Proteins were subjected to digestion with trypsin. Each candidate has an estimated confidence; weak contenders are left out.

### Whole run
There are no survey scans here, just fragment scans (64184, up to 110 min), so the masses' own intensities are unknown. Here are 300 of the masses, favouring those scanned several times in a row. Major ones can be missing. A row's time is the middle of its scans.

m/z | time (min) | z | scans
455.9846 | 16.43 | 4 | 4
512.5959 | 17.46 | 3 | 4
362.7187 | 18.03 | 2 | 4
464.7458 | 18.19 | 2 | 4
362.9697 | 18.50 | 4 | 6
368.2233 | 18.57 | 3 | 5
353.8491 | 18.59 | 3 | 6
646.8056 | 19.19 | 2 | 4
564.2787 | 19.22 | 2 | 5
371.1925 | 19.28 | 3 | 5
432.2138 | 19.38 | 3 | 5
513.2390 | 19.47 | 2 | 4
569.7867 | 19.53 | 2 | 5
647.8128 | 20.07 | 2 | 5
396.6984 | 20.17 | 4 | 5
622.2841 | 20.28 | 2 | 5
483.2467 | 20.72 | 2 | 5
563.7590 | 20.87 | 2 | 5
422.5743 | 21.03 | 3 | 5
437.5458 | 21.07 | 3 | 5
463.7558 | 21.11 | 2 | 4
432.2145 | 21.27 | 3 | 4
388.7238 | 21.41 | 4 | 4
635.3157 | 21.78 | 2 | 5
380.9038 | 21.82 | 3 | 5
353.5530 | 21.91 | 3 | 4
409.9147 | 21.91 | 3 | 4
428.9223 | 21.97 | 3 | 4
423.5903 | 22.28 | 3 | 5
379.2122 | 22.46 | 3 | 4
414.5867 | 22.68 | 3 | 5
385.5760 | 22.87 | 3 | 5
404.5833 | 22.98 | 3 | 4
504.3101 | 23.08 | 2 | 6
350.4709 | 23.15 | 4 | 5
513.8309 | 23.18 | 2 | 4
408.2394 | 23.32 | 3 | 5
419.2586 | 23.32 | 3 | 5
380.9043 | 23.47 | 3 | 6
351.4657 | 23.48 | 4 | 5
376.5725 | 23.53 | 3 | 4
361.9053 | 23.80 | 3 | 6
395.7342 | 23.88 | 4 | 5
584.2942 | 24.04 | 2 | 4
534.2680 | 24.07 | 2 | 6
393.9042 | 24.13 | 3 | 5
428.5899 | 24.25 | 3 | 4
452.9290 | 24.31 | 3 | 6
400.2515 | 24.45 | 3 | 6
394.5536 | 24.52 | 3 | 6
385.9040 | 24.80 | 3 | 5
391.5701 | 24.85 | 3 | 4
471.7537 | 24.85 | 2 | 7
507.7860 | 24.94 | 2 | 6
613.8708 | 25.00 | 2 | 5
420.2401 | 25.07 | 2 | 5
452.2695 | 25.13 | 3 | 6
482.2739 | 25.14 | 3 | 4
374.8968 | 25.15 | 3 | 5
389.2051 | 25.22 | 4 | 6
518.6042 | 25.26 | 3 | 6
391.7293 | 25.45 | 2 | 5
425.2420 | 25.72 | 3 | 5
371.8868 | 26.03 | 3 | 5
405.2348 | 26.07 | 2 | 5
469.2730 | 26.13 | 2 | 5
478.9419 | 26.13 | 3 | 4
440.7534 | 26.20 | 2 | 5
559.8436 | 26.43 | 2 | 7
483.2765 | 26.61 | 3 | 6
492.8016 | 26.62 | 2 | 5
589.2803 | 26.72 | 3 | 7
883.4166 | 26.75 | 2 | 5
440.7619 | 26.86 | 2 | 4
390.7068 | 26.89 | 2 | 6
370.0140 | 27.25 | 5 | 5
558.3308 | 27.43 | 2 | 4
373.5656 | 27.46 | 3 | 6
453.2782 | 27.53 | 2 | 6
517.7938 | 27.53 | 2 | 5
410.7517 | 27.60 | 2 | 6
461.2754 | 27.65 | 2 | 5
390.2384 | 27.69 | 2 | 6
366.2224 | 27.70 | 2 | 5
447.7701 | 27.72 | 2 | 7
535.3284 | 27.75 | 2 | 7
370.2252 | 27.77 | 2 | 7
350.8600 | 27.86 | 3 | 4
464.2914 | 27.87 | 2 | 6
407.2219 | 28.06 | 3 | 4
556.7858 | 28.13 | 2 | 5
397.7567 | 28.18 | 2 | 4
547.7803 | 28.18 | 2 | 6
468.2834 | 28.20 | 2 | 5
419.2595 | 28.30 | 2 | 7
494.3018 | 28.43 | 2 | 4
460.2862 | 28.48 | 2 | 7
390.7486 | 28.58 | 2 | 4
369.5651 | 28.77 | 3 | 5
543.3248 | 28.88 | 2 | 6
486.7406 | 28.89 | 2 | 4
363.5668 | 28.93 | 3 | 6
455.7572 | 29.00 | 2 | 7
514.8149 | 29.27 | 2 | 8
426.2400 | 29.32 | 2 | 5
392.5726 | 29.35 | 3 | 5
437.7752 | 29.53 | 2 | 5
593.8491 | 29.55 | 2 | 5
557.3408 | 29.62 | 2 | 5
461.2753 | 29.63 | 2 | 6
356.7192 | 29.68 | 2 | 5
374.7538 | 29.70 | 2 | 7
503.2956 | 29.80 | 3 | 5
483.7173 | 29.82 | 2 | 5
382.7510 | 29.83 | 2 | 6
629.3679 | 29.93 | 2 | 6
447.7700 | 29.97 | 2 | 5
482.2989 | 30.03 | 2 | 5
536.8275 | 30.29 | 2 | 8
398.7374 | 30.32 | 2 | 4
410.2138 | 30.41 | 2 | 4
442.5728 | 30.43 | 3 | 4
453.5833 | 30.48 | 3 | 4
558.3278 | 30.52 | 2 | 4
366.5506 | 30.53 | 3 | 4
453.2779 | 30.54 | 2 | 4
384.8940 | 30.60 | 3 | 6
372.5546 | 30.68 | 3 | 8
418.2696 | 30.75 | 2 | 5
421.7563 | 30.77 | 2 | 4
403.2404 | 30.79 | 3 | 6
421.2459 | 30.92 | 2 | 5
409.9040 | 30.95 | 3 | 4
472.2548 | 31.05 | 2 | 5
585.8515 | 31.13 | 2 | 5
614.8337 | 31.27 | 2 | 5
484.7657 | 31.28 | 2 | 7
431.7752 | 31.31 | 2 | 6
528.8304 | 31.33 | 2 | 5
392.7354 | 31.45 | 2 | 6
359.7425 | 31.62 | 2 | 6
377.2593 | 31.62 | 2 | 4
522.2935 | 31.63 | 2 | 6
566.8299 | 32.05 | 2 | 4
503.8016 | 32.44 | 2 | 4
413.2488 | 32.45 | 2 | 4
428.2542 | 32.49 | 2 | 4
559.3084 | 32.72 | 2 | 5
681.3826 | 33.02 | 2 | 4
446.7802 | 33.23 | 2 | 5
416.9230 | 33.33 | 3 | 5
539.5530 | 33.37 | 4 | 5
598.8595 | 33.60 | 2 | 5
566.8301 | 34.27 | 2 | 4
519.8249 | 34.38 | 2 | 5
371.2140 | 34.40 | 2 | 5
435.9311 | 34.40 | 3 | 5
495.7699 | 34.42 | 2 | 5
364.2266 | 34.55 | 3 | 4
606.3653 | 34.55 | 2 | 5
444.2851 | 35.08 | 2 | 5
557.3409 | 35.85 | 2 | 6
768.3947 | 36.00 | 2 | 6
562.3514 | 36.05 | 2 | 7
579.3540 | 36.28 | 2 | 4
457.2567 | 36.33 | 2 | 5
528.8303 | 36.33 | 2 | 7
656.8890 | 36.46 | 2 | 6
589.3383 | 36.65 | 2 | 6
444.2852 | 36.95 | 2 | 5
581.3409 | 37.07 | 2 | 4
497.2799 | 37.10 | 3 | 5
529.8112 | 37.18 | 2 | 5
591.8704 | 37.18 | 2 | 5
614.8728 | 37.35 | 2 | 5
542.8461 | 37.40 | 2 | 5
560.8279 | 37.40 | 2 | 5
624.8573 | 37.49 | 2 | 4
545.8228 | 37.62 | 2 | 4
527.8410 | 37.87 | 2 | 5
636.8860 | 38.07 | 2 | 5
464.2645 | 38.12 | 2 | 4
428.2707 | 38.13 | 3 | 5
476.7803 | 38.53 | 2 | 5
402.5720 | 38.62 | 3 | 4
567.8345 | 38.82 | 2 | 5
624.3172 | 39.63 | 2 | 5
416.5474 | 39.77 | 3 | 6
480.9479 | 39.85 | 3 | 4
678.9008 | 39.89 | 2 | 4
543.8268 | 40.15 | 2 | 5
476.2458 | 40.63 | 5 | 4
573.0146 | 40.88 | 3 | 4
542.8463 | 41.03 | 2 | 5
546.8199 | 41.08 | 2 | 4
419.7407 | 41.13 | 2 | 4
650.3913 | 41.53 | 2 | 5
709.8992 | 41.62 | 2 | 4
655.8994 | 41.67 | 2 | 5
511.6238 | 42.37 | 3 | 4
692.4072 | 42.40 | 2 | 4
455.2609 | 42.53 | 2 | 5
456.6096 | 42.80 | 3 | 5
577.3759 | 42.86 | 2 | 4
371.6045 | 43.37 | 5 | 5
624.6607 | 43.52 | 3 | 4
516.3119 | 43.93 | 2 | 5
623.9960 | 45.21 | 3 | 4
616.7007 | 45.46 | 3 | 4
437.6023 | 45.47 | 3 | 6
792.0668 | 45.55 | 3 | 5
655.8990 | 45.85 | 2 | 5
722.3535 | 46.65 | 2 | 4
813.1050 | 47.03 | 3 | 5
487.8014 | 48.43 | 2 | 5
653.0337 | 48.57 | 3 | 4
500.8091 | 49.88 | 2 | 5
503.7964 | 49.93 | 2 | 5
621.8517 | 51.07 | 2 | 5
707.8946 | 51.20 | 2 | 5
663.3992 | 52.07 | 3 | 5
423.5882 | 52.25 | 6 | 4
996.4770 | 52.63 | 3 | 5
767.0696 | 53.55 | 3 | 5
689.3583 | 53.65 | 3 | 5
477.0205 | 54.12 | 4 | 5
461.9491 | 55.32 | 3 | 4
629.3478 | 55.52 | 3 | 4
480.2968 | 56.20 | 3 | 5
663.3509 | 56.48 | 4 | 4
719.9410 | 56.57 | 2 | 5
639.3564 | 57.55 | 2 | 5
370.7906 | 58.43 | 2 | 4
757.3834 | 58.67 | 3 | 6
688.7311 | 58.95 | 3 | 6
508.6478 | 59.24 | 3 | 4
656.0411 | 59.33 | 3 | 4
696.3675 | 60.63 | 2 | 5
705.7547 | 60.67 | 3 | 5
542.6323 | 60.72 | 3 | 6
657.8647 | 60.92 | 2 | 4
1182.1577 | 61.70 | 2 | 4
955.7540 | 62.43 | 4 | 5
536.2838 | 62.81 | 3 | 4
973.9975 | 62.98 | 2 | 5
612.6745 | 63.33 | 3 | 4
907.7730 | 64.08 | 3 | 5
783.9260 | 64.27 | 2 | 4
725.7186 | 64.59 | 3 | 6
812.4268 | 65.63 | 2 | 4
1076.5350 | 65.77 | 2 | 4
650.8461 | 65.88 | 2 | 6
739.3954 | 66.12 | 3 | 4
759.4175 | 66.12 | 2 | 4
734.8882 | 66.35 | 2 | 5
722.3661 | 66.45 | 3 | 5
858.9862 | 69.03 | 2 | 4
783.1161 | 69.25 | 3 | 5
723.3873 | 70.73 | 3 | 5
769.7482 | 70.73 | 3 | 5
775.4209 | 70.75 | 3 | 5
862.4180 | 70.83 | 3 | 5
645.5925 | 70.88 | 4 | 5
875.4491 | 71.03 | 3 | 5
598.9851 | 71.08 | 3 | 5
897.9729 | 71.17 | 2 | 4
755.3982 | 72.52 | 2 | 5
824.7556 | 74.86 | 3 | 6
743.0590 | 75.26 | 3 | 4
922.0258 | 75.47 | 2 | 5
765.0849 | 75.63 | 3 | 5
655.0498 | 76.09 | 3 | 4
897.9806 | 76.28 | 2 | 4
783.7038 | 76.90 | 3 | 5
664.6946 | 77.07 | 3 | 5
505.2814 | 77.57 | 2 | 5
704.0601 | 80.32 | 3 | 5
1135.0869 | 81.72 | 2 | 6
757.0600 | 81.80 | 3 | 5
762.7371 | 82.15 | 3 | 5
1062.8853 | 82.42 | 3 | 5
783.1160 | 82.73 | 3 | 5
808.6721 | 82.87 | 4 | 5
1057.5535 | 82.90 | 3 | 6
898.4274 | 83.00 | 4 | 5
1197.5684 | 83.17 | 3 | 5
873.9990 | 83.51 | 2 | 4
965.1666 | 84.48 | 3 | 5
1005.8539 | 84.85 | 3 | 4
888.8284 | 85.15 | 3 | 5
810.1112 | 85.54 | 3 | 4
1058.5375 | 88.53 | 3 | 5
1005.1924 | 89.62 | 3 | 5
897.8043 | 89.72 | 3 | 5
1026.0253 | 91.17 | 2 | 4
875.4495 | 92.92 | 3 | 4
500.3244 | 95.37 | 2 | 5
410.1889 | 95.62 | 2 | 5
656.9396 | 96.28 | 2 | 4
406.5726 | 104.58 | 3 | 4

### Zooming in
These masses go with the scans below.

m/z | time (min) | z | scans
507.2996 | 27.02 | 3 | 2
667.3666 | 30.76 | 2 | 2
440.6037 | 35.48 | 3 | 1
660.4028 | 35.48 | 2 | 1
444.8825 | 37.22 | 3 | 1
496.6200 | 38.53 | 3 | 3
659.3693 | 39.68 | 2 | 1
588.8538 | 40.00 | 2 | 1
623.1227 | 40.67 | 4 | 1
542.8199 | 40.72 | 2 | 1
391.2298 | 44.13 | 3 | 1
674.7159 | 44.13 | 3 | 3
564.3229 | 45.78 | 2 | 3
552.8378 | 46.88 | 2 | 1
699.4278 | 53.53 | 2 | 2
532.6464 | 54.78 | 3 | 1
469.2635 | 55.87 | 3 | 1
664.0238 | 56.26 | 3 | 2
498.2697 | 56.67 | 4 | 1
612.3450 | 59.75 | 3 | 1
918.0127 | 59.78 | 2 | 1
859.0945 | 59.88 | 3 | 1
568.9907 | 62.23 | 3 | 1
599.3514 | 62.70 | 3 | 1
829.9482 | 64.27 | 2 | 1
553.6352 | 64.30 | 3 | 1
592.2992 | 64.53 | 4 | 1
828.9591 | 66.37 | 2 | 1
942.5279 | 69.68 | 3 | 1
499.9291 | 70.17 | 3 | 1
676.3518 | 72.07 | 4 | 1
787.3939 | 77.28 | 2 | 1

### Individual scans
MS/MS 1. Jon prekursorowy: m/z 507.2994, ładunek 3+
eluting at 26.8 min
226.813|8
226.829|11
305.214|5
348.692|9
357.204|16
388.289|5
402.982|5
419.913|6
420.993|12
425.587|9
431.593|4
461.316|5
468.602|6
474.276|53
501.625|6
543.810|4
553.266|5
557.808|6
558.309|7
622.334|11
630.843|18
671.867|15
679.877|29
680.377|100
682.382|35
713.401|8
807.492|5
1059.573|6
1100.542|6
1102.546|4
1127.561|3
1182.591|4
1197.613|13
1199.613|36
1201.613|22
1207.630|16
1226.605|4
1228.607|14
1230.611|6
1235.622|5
Matched peaks: y4 (807.492); y6 +HD (1059.573); b1 +(tmtpro)-R (461.316); b3 +HD (713.401); b3(2+) (357.204); b3-17(2+) (348.692); p-17(3+) (501.625); tag ion (305.214)
ID: (tmtpro)-RHDK(tmtpro)EQV
Conf.: 0.60

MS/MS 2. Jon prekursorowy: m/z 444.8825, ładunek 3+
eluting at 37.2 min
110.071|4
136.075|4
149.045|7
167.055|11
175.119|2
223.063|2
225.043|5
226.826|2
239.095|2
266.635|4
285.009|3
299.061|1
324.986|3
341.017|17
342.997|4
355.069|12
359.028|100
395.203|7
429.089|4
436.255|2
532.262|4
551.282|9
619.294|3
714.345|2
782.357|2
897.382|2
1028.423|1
Matched peaks: y1 +R (175.119); y3 +GY (395.203); y4 +H (532.262); y4(2+) (266.635); y5 +S (619.294); y6 +Y (782.357); y7 +D (897.382); b1 +(tmtpro)-M (436.255); b2 +D (551.282); b3 +Y (714.345); imm H (110.071); imm Y (136.075)
ID: (tmtpro)-MDYSHGYR
Conf.: 0.99

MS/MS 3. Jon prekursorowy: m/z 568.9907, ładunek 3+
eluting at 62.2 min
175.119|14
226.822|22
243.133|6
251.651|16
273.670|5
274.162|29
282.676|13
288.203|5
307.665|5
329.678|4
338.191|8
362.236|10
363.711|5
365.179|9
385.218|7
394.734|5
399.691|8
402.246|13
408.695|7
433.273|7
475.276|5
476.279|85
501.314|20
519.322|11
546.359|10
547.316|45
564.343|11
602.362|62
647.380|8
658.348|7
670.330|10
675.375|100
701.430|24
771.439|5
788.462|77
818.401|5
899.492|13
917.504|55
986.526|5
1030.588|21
Matched peaks: y1 +R (175.119); y2 +L (288.203); y3 +N (402.246); y4 +V (501.314); y5 +T (602.362); y6 +V (701.430); y7(2+) +S (394.734); y9 +LE (1030.588); b1 +(tmtpro)-G (362.236); b2 +N (476.279); b3 +A (547.316); b4 +Q (675.375); b5 +L (788.462); b6 +E (917.504); y3-17 (385.218); b4-17 (658.348); b5-17 (771.439); b6-18 (899.492); b7-18 (986.526); a3 (519.322); a4 (647.380); int. LE (243.133)
ID: (tmtpro)-GNAQLESVTVNLR
Conf.: 0.99

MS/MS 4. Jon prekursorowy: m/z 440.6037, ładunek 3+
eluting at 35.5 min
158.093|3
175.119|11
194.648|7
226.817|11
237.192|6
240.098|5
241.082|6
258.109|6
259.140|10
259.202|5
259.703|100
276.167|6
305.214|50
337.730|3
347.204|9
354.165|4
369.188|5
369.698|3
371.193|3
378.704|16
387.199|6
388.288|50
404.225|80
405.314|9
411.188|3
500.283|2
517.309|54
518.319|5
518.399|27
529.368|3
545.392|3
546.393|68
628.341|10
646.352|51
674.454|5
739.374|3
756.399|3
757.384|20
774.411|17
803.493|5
Matched peaks: y1 +R (175.119); y2 +T (276.167); y3 +A (347.204); y4 +G (404.225); y5 +L (517.309); y6 +E (646.352); y7 +Q (774.411); b2 +K(tmtpro)L (546.393); b3 +Q (674.454); b3(2+) (337.730); b4 +E (803.493); y1-17 (158.093); y2-17 (259.140); y4-17 (387.199); y5-17 (500.283); y6-18 (628.341); y7-18 (756.399); y7-17 (757.384); y7-18(2+) (378.704); b2-17 (529.368); a1 (405.314); a2 (518.399); int. QE-18 (240.098); int. QE (258.109); int. LQE (371.193); tag ion (305.214)
ID: K(tmtpro)LQELGATR
Conf.: 0.95

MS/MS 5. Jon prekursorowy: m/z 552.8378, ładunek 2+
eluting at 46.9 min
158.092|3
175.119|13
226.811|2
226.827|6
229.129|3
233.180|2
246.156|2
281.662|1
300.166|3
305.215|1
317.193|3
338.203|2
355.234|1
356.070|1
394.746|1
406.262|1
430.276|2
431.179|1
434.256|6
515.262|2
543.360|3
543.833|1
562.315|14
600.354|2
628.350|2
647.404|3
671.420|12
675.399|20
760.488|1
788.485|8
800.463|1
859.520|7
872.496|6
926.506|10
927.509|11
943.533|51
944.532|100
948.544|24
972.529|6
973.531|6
Matched peaks: y1 +R (175.119); y2 +A (246.156); y3 +A (317.193); y4 +L (430.276); y5 +L (543.360); y6 +Q (671.420); b1 +(tmtpro)-E (434.256); b2 +Q (562.315); b3 +L (675.399); b4 +L (788.485); b5 +A (859.520); y1-17 (158.092); y2-17 (229.129); y3-17 (300.166); a1 (406.262); a3 (647.404); a4 (760.488); p-18(2+) (543.833); int. QLL (355.234); tag ion (305.215)
ID: (tmtpro)-EQLLAAR
Conf.: 0.95

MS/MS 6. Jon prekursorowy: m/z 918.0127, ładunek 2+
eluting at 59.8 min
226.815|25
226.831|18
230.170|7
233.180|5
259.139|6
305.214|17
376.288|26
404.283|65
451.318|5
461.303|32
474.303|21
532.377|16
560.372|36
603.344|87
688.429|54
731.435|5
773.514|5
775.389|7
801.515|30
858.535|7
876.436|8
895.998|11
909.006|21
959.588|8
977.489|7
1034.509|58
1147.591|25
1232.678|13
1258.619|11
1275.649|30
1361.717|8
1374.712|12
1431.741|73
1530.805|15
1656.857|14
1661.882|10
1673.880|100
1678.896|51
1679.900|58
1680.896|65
Matched peaks: y4 (474.303); y5 +E (603.344); y7 +GD (775.389); y8 +T (876.436); y9 +T (977.489); y10 +G (1034.509); y11 +I (1147.591); y12 +Q (1275.649); y13 +V (1374.712); y14 +G (1431.741); b1 +(tmtpro)-V (404.283); b2 +G (461.303); b3 +V (560.372); b4 +Q (688.429); b5 +I (801.515); b6 +G (858.535); b7 +T (959.588); b10 +TGD (1232.678); b11 +E (1361.717); y2-17 (259.139); y12-17 (1258.619); a1 (376.288); a3 (532.377); a5 (773.514); p-18(2+) (909.006); tag ion (305.214)
ID: (tmtpro)-VGVQIGTTGDEVVTR
Conf.: 0.99

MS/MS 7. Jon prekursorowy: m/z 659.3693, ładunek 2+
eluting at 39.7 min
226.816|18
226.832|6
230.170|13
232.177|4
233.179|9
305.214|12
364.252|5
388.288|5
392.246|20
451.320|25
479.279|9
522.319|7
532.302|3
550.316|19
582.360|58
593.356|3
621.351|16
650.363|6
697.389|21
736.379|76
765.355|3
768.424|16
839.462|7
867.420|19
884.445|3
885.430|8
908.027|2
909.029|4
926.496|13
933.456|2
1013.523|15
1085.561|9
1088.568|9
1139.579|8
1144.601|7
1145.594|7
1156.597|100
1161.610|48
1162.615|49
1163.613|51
Matched peaks: y1 +K(tmtpro) (451.320); y2 +M (582.360); y3 +D (697.389); y4 +A (768.424); y5 +A (839.462); y6 +S (926.496); b1 +(tmtpro)-S (392.246); b2 +S (479.279); b3 +A (550.316); b4 +A (621.351); b5 +D (736.379); b6 +M (867.420); b3-18 (532.302); a1 (364.252); a3 (522.319); a4 (593.356); p-18(2+) (650.363); tag ion (305.214)
ID: (tmtpro)-SSAADMK(tmtpro)
Conf.: 0.99

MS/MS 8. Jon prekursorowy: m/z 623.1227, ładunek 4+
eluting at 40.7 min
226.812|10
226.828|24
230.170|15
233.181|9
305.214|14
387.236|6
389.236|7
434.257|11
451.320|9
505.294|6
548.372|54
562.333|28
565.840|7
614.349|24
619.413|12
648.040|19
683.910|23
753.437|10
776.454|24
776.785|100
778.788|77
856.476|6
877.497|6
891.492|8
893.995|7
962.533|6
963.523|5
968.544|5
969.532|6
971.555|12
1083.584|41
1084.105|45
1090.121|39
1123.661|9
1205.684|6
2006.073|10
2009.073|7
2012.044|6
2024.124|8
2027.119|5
Matched peaks: y1 +K(tmtpro) (451.320); y2 +P (548.372); y3 +A (619.413); y5 +EE (877.497); y7(2+) +GK(tmtpro) (683.910); b1 +(tmtpro)-E (434.257); b2 +A (505.294); b5 +K(tmtpro)AD (1123.661); b5(2+) (562.333); b10(2+) (971.555); b10(3+) (648.040); tag ion (305.214)
ID: (tmtpro)-EAK(tmtpro)ADGK(tmtpro)EEAPK(tmtpro)
Conf.: 0.99

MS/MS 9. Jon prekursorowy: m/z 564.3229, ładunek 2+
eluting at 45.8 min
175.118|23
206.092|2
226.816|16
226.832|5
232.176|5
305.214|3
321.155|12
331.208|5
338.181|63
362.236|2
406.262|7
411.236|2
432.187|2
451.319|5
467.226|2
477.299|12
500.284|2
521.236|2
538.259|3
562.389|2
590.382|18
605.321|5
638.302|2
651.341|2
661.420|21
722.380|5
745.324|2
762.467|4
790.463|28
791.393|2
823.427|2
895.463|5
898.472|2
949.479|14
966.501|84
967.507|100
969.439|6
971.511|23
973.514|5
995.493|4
Matched peaks: y1 +R (175.118); y2 +Y (338.181); y3 +Q(deam) (467.226); y4 +A (538.259); y5 +L (651.341); y6 +A (722.380); b1 +(tmtpro)-T (406.262); b2 +A (477.299); b3 +L (590.382); b4 +A (661.420); b5 +Q(deam) (790.463); y2-17 (321.155); y4-17 (521.236); a3 (562.389); a5 (762.467); tag ion (305.214)
ID: (tmtpro)-TALAQ(deam)YR
Conf.: 0.99

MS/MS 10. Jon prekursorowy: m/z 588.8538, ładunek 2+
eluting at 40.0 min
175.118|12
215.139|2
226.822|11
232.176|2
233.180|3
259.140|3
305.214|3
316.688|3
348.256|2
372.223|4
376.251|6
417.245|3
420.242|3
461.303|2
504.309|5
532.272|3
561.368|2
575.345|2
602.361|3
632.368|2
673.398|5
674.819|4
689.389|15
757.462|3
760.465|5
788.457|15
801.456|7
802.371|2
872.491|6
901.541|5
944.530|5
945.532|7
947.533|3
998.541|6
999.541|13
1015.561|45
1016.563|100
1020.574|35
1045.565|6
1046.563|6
Matched peaks: y1 +R (175.118); y6 (602.361); y7 +A (673.398); y8 +Q (801.456); b1 +(tmtpro)-A (376.251); b2 +Q (504.309); b3 +A (575.345); b4 +G (632.368); b5 +G (689.389); b6 +V (788.457); b7 +L (901.541); y2-17 (259.140); y3-17 (372.223); a1 (348.256); a6 (760.465); tag ion (305.214)
ID: (tmtpro)-AQAGGVLTR
Conf.: 0.99

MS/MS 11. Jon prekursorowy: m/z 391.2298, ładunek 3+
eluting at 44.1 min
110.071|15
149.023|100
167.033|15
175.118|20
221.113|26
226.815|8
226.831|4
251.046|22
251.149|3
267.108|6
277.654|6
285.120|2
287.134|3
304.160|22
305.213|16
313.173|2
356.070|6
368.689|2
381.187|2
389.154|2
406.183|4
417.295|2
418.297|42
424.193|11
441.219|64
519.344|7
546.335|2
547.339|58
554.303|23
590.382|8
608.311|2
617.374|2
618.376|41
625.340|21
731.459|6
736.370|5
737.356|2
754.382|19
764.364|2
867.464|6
Matched peaks: y1 +R (175.118); y2 +E (304.160); y3 +H (441.219); y3(2+) (221.113); y4 +L (554.303); y4(2+) (277.654); y5 +A (625.340); y5(2+) (313.173); y6 +E (754.382); b1 +(tmtpro)-L (418.297); b2 +E (547.339); b3 +A (618.376); b4 +L (731.459); y2-17 (287.134); y3-17 (424.193); y5-17 (608.311); y6-18 (736.370); y6-17 (737.356); y6-18(2+) (368.689); a2 (519.344); a3 (590.382); int. LH (251.149); int. HE (267.108); imm H (110.071); tag ion (305.213)
ID: (tmtpro)-LEALHER
Conf.: 0.99

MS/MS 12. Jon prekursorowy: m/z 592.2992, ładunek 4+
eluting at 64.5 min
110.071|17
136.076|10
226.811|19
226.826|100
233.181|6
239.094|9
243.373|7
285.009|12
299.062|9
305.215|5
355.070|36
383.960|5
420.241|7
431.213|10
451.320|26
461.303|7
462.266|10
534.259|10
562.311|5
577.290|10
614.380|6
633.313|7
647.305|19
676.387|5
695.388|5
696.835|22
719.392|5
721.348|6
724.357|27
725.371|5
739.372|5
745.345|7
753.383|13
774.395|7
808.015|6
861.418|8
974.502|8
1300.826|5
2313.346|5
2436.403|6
Matched peaks: y4 (462.266); y5 +D (577.290); y6 +F (724.357); y7 +H (861.418); y7(2+) (431.213); y8 +L (974.502); b1 +(tmtpro)-D (420.241); b7(2+) (534.259); b9(2+) +PE (647.305); b10(2+) +V (696.835); b11(2+) +L (753.383); imm H (110.071); tag ion (305.215)
ID: (tmtpro)-DSMRGDTPEVLHFDISSR
Conf.: 0.90

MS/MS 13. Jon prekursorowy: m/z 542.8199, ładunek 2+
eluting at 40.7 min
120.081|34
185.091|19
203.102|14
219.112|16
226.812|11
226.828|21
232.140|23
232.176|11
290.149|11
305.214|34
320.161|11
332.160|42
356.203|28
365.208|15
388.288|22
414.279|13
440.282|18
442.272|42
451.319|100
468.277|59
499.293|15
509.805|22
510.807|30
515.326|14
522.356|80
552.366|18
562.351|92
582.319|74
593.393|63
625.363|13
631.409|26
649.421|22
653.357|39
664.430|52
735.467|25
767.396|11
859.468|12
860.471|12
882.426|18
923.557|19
Matched peaks: y1 +K(tmtpro) (451.319); y2 +A (522.356); y3 +A (593.393); y4 +A (664.430); y5 +A (735.467); b2 +TT (203.102); b2-18 (185.091); b3-18 (332.160); int. FAA (290.149); int. TFA (320.161); imm F (120.081); tag ion (305.214)
ID: TTFAAAAK(tmtpro)
Conf.: 0.99

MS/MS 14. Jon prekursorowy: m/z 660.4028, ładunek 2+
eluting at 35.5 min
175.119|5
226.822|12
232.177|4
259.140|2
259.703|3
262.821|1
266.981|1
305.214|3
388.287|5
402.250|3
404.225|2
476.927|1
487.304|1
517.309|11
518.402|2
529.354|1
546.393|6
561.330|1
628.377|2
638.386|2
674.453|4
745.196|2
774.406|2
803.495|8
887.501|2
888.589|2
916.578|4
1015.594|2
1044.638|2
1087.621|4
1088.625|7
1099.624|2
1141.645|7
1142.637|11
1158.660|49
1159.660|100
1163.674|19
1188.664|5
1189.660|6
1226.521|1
The same neutral mass as scan 4, in a different charge state and at about the same time. The peaks in common include scan 4's b2, b3, b4, y1, y4, y5 and y7.
Matched peaks: y1 +R (175.119); y4 +GAT (404.225); y5 +L (517.309); y7 +QE (774.406); y8 +L (887.501); b2 +K(tmtpro)L (546.393); b3 +Q (674.453); b4 +E (803.495); b4(2+) (402.250); b5 +L (916.578); b6(2+) +G (487.304); b7 +A (1044.638); y2-17 (259.140); a2 (518.402); a5 (888.589); tag ion (305.214)
ID: K(tmtpro)LQELGATR
Conf.: 0.90
Other possibilities: (tmtpro)-KLQELGATR (0.05)
The fragments leave the site open.

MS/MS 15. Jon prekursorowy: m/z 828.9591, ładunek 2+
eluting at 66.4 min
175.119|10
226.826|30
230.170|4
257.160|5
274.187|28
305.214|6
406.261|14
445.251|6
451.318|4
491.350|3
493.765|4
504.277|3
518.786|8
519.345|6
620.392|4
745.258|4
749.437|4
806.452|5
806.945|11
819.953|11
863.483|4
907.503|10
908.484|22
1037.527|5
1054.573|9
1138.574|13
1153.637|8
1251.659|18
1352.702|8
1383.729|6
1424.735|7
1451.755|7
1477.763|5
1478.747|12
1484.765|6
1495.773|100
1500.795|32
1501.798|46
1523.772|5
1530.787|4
Matched peaks: y1 +R (175.119); y2 +V (274.187); y4 +TE (504.277); y8 (908.484); y9 +E (1037.527); y10 +T (1138.574); y11 +L (1251.659); b1 +(tmtpro)-T (406.261); b2 +L (519.345); b3 +T (620.392); b4 +E (749.437); b5 +G (806.452); b6 +T (907.503); b7 +F (1054.573); b8 +V (1153.637); b10 +TE (1383.729); y2-17 (257.160); a2 (491.350); p-18(2+) (819.953); tag ion (305.214)
ID: (tmtpro)-TLTEGTFVTEVR
Conf.: 0.99

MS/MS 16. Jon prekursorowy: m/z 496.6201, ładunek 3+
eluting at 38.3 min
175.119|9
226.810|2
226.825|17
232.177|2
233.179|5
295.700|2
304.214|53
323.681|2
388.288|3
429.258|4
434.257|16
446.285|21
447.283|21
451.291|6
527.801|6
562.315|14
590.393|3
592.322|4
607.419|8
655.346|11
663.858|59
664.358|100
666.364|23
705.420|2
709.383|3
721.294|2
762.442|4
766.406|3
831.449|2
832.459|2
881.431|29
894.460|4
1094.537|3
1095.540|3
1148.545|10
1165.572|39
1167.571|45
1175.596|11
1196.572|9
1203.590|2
Matched peaks: y1 +R (175.119); y2 +K(tmtpro) (607.419); y2(2+) (304.214); y6(2+) (527.801); b1 +(tmtpro)-E (434.257); b2 +Q (562.315); b3 +F (709.383); b4 +G (766.406); b5 +D (881.431); y2-17 (590.393); y2-17(2+) (295.700); y3-17 (705.420); y4-17 (762.442)
ID: (tmtpro)-EQFGDK(tmtpro)R
Conf.: 0.99

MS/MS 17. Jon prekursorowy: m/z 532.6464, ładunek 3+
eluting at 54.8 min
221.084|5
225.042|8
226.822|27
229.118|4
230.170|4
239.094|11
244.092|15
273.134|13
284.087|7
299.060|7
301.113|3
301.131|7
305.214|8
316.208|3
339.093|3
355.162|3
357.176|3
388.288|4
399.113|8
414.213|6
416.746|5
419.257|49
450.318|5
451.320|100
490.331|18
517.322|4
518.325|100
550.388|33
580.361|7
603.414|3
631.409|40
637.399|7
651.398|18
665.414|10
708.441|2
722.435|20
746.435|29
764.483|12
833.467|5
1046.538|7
Matched peaks: y1 +K(tmtpro) (451.320); y2 +V (550.388); y3 +D (665.414); y4 +G (722.435); b1 +(tmtpro)-N (419.257); b2 +V (518.325); b3 +L (631.409); b4 +D (746.435); b7 +QGD (1046.538); y5-17 (833.467); y5-18(2+) (416.746); a2 (490.331); a3 (603.414); int. LD (229.118); int. DQ (244.092); int. DQG (301.113); int. LDQ (357.176); tag ion (305.214)
ID: (tmtpro)-NVLDQGDVK(tmtpro)
Conf.: 0.99

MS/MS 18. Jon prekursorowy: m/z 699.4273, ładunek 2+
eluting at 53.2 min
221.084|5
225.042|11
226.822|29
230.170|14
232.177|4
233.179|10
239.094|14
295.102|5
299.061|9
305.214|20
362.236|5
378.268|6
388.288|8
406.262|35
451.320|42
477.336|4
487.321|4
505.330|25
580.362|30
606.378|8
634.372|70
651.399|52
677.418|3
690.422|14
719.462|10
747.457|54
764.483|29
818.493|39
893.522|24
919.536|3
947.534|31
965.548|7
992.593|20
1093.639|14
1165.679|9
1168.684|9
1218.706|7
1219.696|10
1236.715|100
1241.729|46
Matched peaks: y1 +K(tmtpro) (451.320); y2 +E (580.362); y3 +A (651.399); y4 +I (764.483); y5 +E (893.522); y6 +V (992.593); b1 +(tmtpro)-T (406.262); b2 +V (505.330); b3 +E (634.372); b4 +I (747.457); b5 +A (818.493); b6 +E (947.534); b2-18 (487.321); a1 (378.268); a2 (477.336); a3 (606.378); a4 (719.462); a6 (919.536); p-18(2+) (690.422); tag ion (305.214)
ID: (tmtpro)-TVEIAEK(tmtpro)
Conf.: 0.98

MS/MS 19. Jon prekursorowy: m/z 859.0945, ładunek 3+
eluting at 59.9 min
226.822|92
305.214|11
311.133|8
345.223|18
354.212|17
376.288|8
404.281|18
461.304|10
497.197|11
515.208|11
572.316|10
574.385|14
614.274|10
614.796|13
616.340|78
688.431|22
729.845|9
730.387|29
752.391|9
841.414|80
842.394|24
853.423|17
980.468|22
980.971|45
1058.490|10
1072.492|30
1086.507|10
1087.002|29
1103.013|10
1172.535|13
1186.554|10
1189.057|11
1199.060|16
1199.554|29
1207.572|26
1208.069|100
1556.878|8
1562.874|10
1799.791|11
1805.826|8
Matched peaks: y6 (616.340); y10 (1072.492); y11(2+) +R (614.796); y13(2+) +TE (729.845); y19(2+) (1086.507); b1 +(tmtpro)-V (404.281); b2 +G (461.304); b3 +L (574.385); b4 +N (688.431); b10(2+) (752.391); b14(2+) (980.468); b17(2+) +GST (1103.013); y3-17 (354.212); y8-18 (842.394); a1 (376.288); p-17(3+) (853.423); tag ion (305.214); b14(2+) isotope (980.971)
ID: (tmtpro)-VGLNWNETERPDEDGSTPVR
Conf.: 0.90

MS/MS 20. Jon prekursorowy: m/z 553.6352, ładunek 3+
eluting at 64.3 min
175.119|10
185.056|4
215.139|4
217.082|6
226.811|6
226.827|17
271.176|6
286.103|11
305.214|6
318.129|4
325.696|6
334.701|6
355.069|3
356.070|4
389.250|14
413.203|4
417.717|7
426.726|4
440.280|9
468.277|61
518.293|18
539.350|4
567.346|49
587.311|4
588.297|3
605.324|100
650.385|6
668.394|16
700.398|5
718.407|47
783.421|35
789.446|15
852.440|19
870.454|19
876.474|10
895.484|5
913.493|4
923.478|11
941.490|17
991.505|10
Matched peaks: y1 +R (175.119); y3 +TL (389.250); y4 +E (518.293); y5 +S (605.324); y6 +I (718.407); y7 +A (789.446); y8 +S (876.474); y9 +D (991.505); b1 +(tmtpro)-Y (468.277); b2 +V (567.346); b3 +T (668.394); b4 +D (783.421); b5 +S (870.454); b6 +A (941.490); y2-17 (271.176); y5-18 (587.311); y5-17 (588.297); y6-18 (700.398); b3-18 (650.385); b5-18 (852.440); b6-18 (923.478); a1 (440.280); a2 (539.350); a6 (913.493); int. TL (215.139); int. TD (217.082); int. SET (318.129); tag ion (305.214)
ID: (tmtpro)-YVTDSAISETLR
Conf.: 0.99

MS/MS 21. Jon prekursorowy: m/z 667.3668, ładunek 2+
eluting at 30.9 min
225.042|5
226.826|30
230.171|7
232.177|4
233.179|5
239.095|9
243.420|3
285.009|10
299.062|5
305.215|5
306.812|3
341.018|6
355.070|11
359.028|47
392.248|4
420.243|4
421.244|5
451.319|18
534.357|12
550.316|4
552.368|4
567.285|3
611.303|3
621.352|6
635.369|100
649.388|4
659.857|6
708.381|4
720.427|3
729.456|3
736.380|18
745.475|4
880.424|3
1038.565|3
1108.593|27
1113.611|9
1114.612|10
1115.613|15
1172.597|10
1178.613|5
Compared with scan 7, the neutral mass is about 16.00 Da heavier. Shared peaks include scan 7's b1, b3, b4, b5 and y1.
Matched peaks: y1 +K(tmtpro) (451.319); b1 +(tmtpro)-S (392.248); b3 +SA (550.316); b4 +A (621.352); b5 +D (736.380); y2-64 (534.357); y3-64 (649.388); a5 (708.381); p-64(2+) (635.369); tag ion (305.215)
ID: (tmtpro)-SSAADM(ox)K(tmtpro)
Conf.: 0.85

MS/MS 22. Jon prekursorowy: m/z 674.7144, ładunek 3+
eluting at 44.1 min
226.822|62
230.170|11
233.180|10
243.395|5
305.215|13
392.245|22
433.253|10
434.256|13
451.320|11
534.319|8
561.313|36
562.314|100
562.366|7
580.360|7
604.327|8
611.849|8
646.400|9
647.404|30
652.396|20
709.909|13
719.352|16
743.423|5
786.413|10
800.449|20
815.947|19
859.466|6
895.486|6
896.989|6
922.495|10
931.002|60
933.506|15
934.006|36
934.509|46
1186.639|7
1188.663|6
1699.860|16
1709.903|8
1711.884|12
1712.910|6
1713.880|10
Matched peaks: y1 +K(tmtpro) (451.320); y2 +E (580.360); y3 +Y (743.423); y4 +G (800.449); y6(2+) +AK(tmtpro) (652.396); y7(2+) +D (709.909); y9(2+) +PD (815.947); b1 +(tmtpro)-S (392.245); b3 +PD (604.327); b4 +D (719.352); b6(2+) +AK(tmtpro) (611.849); b9(2+) +GYE (786.413); tag ion (305.215)
ID: (tmtpro)-SPDDAK(tmtpro)GYEK(tmtpro)
Conf.: 0.99

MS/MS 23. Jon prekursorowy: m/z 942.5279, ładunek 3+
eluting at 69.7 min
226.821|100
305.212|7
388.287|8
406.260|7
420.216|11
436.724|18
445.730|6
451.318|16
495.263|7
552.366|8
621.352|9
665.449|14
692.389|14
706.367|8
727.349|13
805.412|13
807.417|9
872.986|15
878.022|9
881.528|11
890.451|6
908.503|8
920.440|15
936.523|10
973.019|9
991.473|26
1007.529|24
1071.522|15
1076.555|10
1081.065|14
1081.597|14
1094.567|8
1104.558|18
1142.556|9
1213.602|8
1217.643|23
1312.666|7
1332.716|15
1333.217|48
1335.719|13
Matched peaks: y1 +K(tmtpro) (451.318); y2 +T (552.366); y3 +L (665.449); y5 +TD (881.528); y7 +AE (1081.597); y11(2+) (878.022); b1 +(tmtpro)-T (406.260); b3 +SQ (621.352); b4 +A (692.389); b7 +TYD (1071.522); b8 +A (1142.556); b9 +A (1213.602); b10 +V (1312.666); b11(2+) +K(tmtpro) (872.986); b12(2+) +A (908.503); b13(2+) +E (973.019); b15(2+) +TD (1081.065); p-18(3+) (936.523); tag ion (305.212)
ID: (tmtpro)-TSQATYDAAVK(tmtpro)AETDLTK(tmtpro)
Conf.: 0.99

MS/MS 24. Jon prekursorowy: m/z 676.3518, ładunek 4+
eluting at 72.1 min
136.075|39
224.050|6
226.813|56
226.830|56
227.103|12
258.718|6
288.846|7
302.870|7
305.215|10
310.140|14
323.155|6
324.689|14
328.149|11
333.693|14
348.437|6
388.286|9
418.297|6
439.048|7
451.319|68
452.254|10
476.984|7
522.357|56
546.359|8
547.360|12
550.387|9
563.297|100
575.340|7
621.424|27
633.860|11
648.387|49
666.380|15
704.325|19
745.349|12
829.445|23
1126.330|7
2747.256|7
Matched peaks: y1 +K(tmtpro) (451.319); y2 +A (522.357); y3 +V (621.424); y9(2+) (648.387); b1 +(tmtpro)-M(ox) (452.254); b3 +IT (666.380); b4 +Y (829.445); int. PET-18 (310.140); int. PET (328.149); imm Y (136.075); tag ion (305.215)
ID: (tmtpro)-M(ox)ITYYEDNGIAPETYVAK(tmtpro)
Conf.: 0.90

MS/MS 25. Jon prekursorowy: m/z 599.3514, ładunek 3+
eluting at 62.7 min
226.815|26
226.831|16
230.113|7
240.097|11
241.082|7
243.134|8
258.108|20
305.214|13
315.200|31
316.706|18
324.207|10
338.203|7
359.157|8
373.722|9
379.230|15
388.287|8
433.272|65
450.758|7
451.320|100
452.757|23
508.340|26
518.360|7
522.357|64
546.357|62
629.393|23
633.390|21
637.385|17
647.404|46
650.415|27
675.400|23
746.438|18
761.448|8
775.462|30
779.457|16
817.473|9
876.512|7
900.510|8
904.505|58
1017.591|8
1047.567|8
Matched peaks: y1 +K(tmtpro) (451.320); y2 +A (522.357); y3 +Q (650.415); y4 +E (779.457); b1 +(tmtpro)-Q (433.272); b2 +I (546.357); b3 +T (647.404); b4 +Q (775.462); b5 +E (904.505); b6 +L (1017.591); y3-17 (633.390); y4-18 (761.448); b3-18 (629.393); a2 (518.360); a5 (876.512); int. TQ (230.113); int. QE-18 (240.097); int. EL (243.134); int. QE (258.108); int. TQE (359.157); tag ion (305.214)
ID: (tmtpro)-QITQELEQAK(tmtpro)
Conf.: 0.99

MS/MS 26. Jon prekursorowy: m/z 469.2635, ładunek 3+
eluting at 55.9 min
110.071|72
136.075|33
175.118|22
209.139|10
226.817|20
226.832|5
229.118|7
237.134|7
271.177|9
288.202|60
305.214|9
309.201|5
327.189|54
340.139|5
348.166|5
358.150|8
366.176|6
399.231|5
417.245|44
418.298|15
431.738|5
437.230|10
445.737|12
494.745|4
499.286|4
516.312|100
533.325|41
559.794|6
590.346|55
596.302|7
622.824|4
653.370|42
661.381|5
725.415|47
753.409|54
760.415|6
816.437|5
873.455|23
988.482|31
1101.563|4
Matched peaks: y1 +R (175.118); y2 +I (288.202); y3 +E (417.245); y4 +V (516.312); y5 +H (653.370); y5(2+) (327.189); y6 +Y (816.437); y7 +G (873.455); y7(2+) (437.230); y8 +D (988.482); y8(2+) (494.745); b1 +(tmtpro)-L (418.298); b2 +D (533.325); b3 +G (590.346); b4 +Y (753.409); b5(2+) +H (445.737); b7(2+) +VE (559.794); y2-17 (271.177); y3-18 (399.231); y4-17 (499.286); a4 (725.415); int. HV-28 (209.139); int. VE (229.118); int. HV (237.134); int. HVE-18 (348.166); int. GYH (358.150); int. HVE (366.176); imm H (110.071); imm Y (136.075); tag ion (305.214)
ID: (tmtpro)-LDGYHVEIR
Conf.: 0.99

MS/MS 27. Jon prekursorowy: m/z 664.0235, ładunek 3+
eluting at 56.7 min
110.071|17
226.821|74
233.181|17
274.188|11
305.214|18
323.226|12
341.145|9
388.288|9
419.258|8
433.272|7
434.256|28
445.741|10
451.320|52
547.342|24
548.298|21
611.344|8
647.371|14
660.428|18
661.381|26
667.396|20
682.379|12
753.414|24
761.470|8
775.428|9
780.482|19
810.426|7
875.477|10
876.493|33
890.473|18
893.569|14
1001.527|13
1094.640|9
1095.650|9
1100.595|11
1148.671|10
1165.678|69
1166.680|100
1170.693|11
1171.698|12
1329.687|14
Matched peaks: y4 (611.344); y5 +A (682.379); y6 +A (753.414); y7 +H (890.473); y7(2+) (445.741); y12 (1329.687); b1 +(tmtpro)-N (419.258); b2 +E (548.298); b3 +L (661.381); b7 (1001.527); b8 +V (1100.595); int. PGGE (341.145); imm H (110.071); tag ion (305.214)
ID: (tmtpro)-NELPGGEVHAAWHLR
Conf.: 0.99

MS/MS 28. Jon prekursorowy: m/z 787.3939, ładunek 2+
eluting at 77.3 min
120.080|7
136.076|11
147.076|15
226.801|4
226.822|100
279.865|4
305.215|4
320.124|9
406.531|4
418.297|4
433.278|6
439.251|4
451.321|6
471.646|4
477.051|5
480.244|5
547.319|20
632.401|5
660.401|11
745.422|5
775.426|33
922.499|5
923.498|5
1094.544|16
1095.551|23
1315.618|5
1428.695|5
Matched peaks: y1 +Q (147.076); y4 +YGL (480.244); b2 +(tmtpro)-GA (433.278); b3 +N (547.319); b4 +L (660.401); b5 +D (775.426); b6 +F (922.499); b8 +GD (1094.544); a4 (632.401); int. DFG (320.124); imm F (120.080); imm Y (136.076); tag ion (305.215); b6 isotope (923.498)
ID: (tmtpro)-GANLDFGDYGLQ
Conf.: 0.99

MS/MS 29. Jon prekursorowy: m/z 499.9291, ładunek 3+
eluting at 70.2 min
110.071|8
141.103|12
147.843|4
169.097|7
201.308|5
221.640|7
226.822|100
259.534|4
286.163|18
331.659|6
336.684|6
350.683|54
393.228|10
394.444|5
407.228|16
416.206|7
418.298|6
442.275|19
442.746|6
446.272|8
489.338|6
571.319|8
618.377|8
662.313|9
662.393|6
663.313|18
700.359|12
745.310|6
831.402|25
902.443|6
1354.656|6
Matched peaks: none made
ID: not identified

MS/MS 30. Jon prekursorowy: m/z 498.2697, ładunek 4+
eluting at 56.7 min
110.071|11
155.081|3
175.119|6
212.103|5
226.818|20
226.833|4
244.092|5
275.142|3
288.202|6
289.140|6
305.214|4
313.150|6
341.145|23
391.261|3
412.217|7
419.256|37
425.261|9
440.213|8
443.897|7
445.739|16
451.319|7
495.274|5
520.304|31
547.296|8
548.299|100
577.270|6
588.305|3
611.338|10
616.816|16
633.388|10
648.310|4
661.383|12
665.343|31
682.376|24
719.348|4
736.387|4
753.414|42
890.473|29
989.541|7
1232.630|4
Same neutral mass as scan 27, in a different charge state and at about the same time. The peaks in common include scan 27's b1, b2, b3, y4, y5, y6, y7 and y7(2+).
Matched peaks: y1 +R (175.119); y2 +L (288.202); y3 +H (425.261); y4 +W (611.338); y5 +A (682.376); y6 +A (753.414); y7 +H (890.473); y7(2+) (445.739); y8 +V (989.541); y8(2+) (495.274); y10(2+) +GE (588.305); y11 +G (1232.630); y11(2+) (616.816); y12(2+) +P (665.343); y12(3+) (443.897); b1 +(tmtpro)-N (419.256); b2 +E (548.299); b3 +L (661.383); y6-17 (736.387); a1 (391.261); a2 (520.304); a3 (633.388); int. PG (155.081); int. PGG (212.103); int. GGE (244.092); int. PGGE (341.145); int. PGGEV (440.213); int. PGGEVH (577.270); imm H (110.071); tag ion (305.214)
ID: (tmtpro)-NELPGGEVHAAWHLR
Conf.: 0.99

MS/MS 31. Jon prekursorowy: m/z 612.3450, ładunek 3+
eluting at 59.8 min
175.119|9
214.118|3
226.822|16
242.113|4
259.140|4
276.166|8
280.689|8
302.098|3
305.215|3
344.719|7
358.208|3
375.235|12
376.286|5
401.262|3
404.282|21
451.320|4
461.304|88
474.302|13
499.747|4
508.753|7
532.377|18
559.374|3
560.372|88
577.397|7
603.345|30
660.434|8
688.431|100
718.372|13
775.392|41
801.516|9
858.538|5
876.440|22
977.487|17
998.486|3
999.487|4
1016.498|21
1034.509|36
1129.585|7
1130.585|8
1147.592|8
Same neutral mass as scan 6, at another charge and at about the same time. The peaks in common include that scan's b6, y4, y5, y7, y8, y9, y10 and y11.
Matched peaks: y1 +R (175.119); y2 +T (276.166); y3 +V (375.235); y4 +V (474.302); y5 +E (603.345); y6 +D (718.372); y7 +G (775.392); y8 +T (876.440); y9 +T (977.487); y10 +G (1034.509); y11 +I (1147.592); b1 +(tmtpro)-V (404.282); b2 +G (461.304); b3 +V (560.372); b4 +Q (688.431); b5 +I (801.516); b6 +G (858.538); y2-17 (259.140); y3-17 (358.208); y10-18 (1016.498); y10-18(2+) (508.753); y11-18 (1129.585); a1 (376.286); a3 (532.377); a4 (660.434); int. GDE (302.098); tag ion (305.215); y11-18 isotope (1130.585)
ID: (tmtpro)-VGVQIGTTGDEVVTR
Conf.: 0.99

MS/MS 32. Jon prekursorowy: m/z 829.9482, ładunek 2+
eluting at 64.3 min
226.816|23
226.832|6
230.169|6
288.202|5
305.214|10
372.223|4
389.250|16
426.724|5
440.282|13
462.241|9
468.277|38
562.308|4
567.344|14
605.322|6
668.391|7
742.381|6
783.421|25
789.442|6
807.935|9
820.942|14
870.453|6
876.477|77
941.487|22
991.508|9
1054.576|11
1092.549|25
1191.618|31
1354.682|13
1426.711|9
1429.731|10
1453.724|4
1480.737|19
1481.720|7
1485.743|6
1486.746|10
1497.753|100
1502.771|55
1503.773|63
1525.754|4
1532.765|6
The same neutral mass as scan 20, at another charge and at about the same time. The peaks in common include scan 20's b4, b5, b6, y3, y5, y7, y8 and y9.
Matched peaks: y2 +LR (288.202); y3 +T (389.250); y5 +SE (605.322); y7 +AI (789.442); y8 +S (876.477); y9 +D (991.508); y10 +T (1092.549); y11 +V (1191.618); b1 +(tmtpro)-Y (468.277); b2 +V (567.344); b3 +T (668.391); b4 +D (783.421); b5 +S (870.453); b6 +A (941.487); b7 +I (1054.576); y3-17 (372.223); a1 (440.282); p-18(2+) (820.942); tag ion (305.214)
ID: (tmtpro)-YVTDSAISETLR
Conf.: 0.99

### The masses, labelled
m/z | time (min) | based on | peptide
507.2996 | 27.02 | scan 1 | (tmtpro)-RHDK(tmtpro)EQV (uncertain)
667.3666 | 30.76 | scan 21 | (tmtpro)-SSAADM(ox)K(tmtpro)
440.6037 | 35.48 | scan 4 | K(tmtpro)LQELGATR
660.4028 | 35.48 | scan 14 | K(tmtpro)LQELGATR (site uncertain)
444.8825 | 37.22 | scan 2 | (tmtpro)-MDYSHGYR
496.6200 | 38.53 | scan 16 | (tmtpro)-EQFGDK(tmtpro)R
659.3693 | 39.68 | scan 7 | (tmtpro)-SSAADMK(tmtpro)
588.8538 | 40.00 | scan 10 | (tmtpro)-AQAGGVLTR
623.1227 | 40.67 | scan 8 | (tmtpro)-EAK(tmtpro)ADGK(tmtpro)EEAPK(tmtpro)
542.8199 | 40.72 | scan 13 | TTFAAAAK(tmtpro)
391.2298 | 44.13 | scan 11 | (tmtpro)-LEALHER
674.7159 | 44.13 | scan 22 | (tmtpro)-SPDDAK(tmtpro)GYEK(tmtpro)
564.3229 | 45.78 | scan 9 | (tmtpro)-TALAQ(deam)YR
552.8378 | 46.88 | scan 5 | (tmtpro)-EQLLAAR
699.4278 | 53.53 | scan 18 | (tmtpro)-TVEIAEK(tmtpro)
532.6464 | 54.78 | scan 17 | (tmtpro)-NVLDQGDVK(tmtpro)
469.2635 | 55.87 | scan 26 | (tmtpro)-LDGYHVEIR
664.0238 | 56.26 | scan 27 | (tmtpro)-NELPGGEVHAAWHLR
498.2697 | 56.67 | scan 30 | (tmtpro)-NELPGGEVHAAWHLR
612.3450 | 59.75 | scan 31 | (tmtpro)-VGVQIGTTGDEVVTR
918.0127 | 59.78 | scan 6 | (tmtpro)-VGVQIGTTGDEVVTR
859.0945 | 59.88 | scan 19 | (tmtpro)-VGLNWNETERPDEDGSTPVR
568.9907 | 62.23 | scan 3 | (tmtpro)-GNAQLESVTVNLR
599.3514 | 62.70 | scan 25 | (tmtpro)-QITQELEQAK(tmtpro)
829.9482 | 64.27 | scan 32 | (tmtpro)-YVTDSAISETLR
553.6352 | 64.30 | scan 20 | (tmtpro)-YVTDSAISETLR
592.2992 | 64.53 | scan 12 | (tmtpro)-DSMRGDTPEVLHFDISSR
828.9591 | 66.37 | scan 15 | (tmtpro)-TLTEGTFVTEVR
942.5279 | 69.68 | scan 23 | (tmtpro)-TSQATYDAAVK(tmtpro)AETDLTK(tmtpro)
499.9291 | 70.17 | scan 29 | not assigned
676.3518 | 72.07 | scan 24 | (tmtpro)-M(ox)ITYYEDNGIAPETYVAK(tmtpro)
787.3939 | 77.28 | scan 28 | (tmtpro)-GANLDFGDYGLQ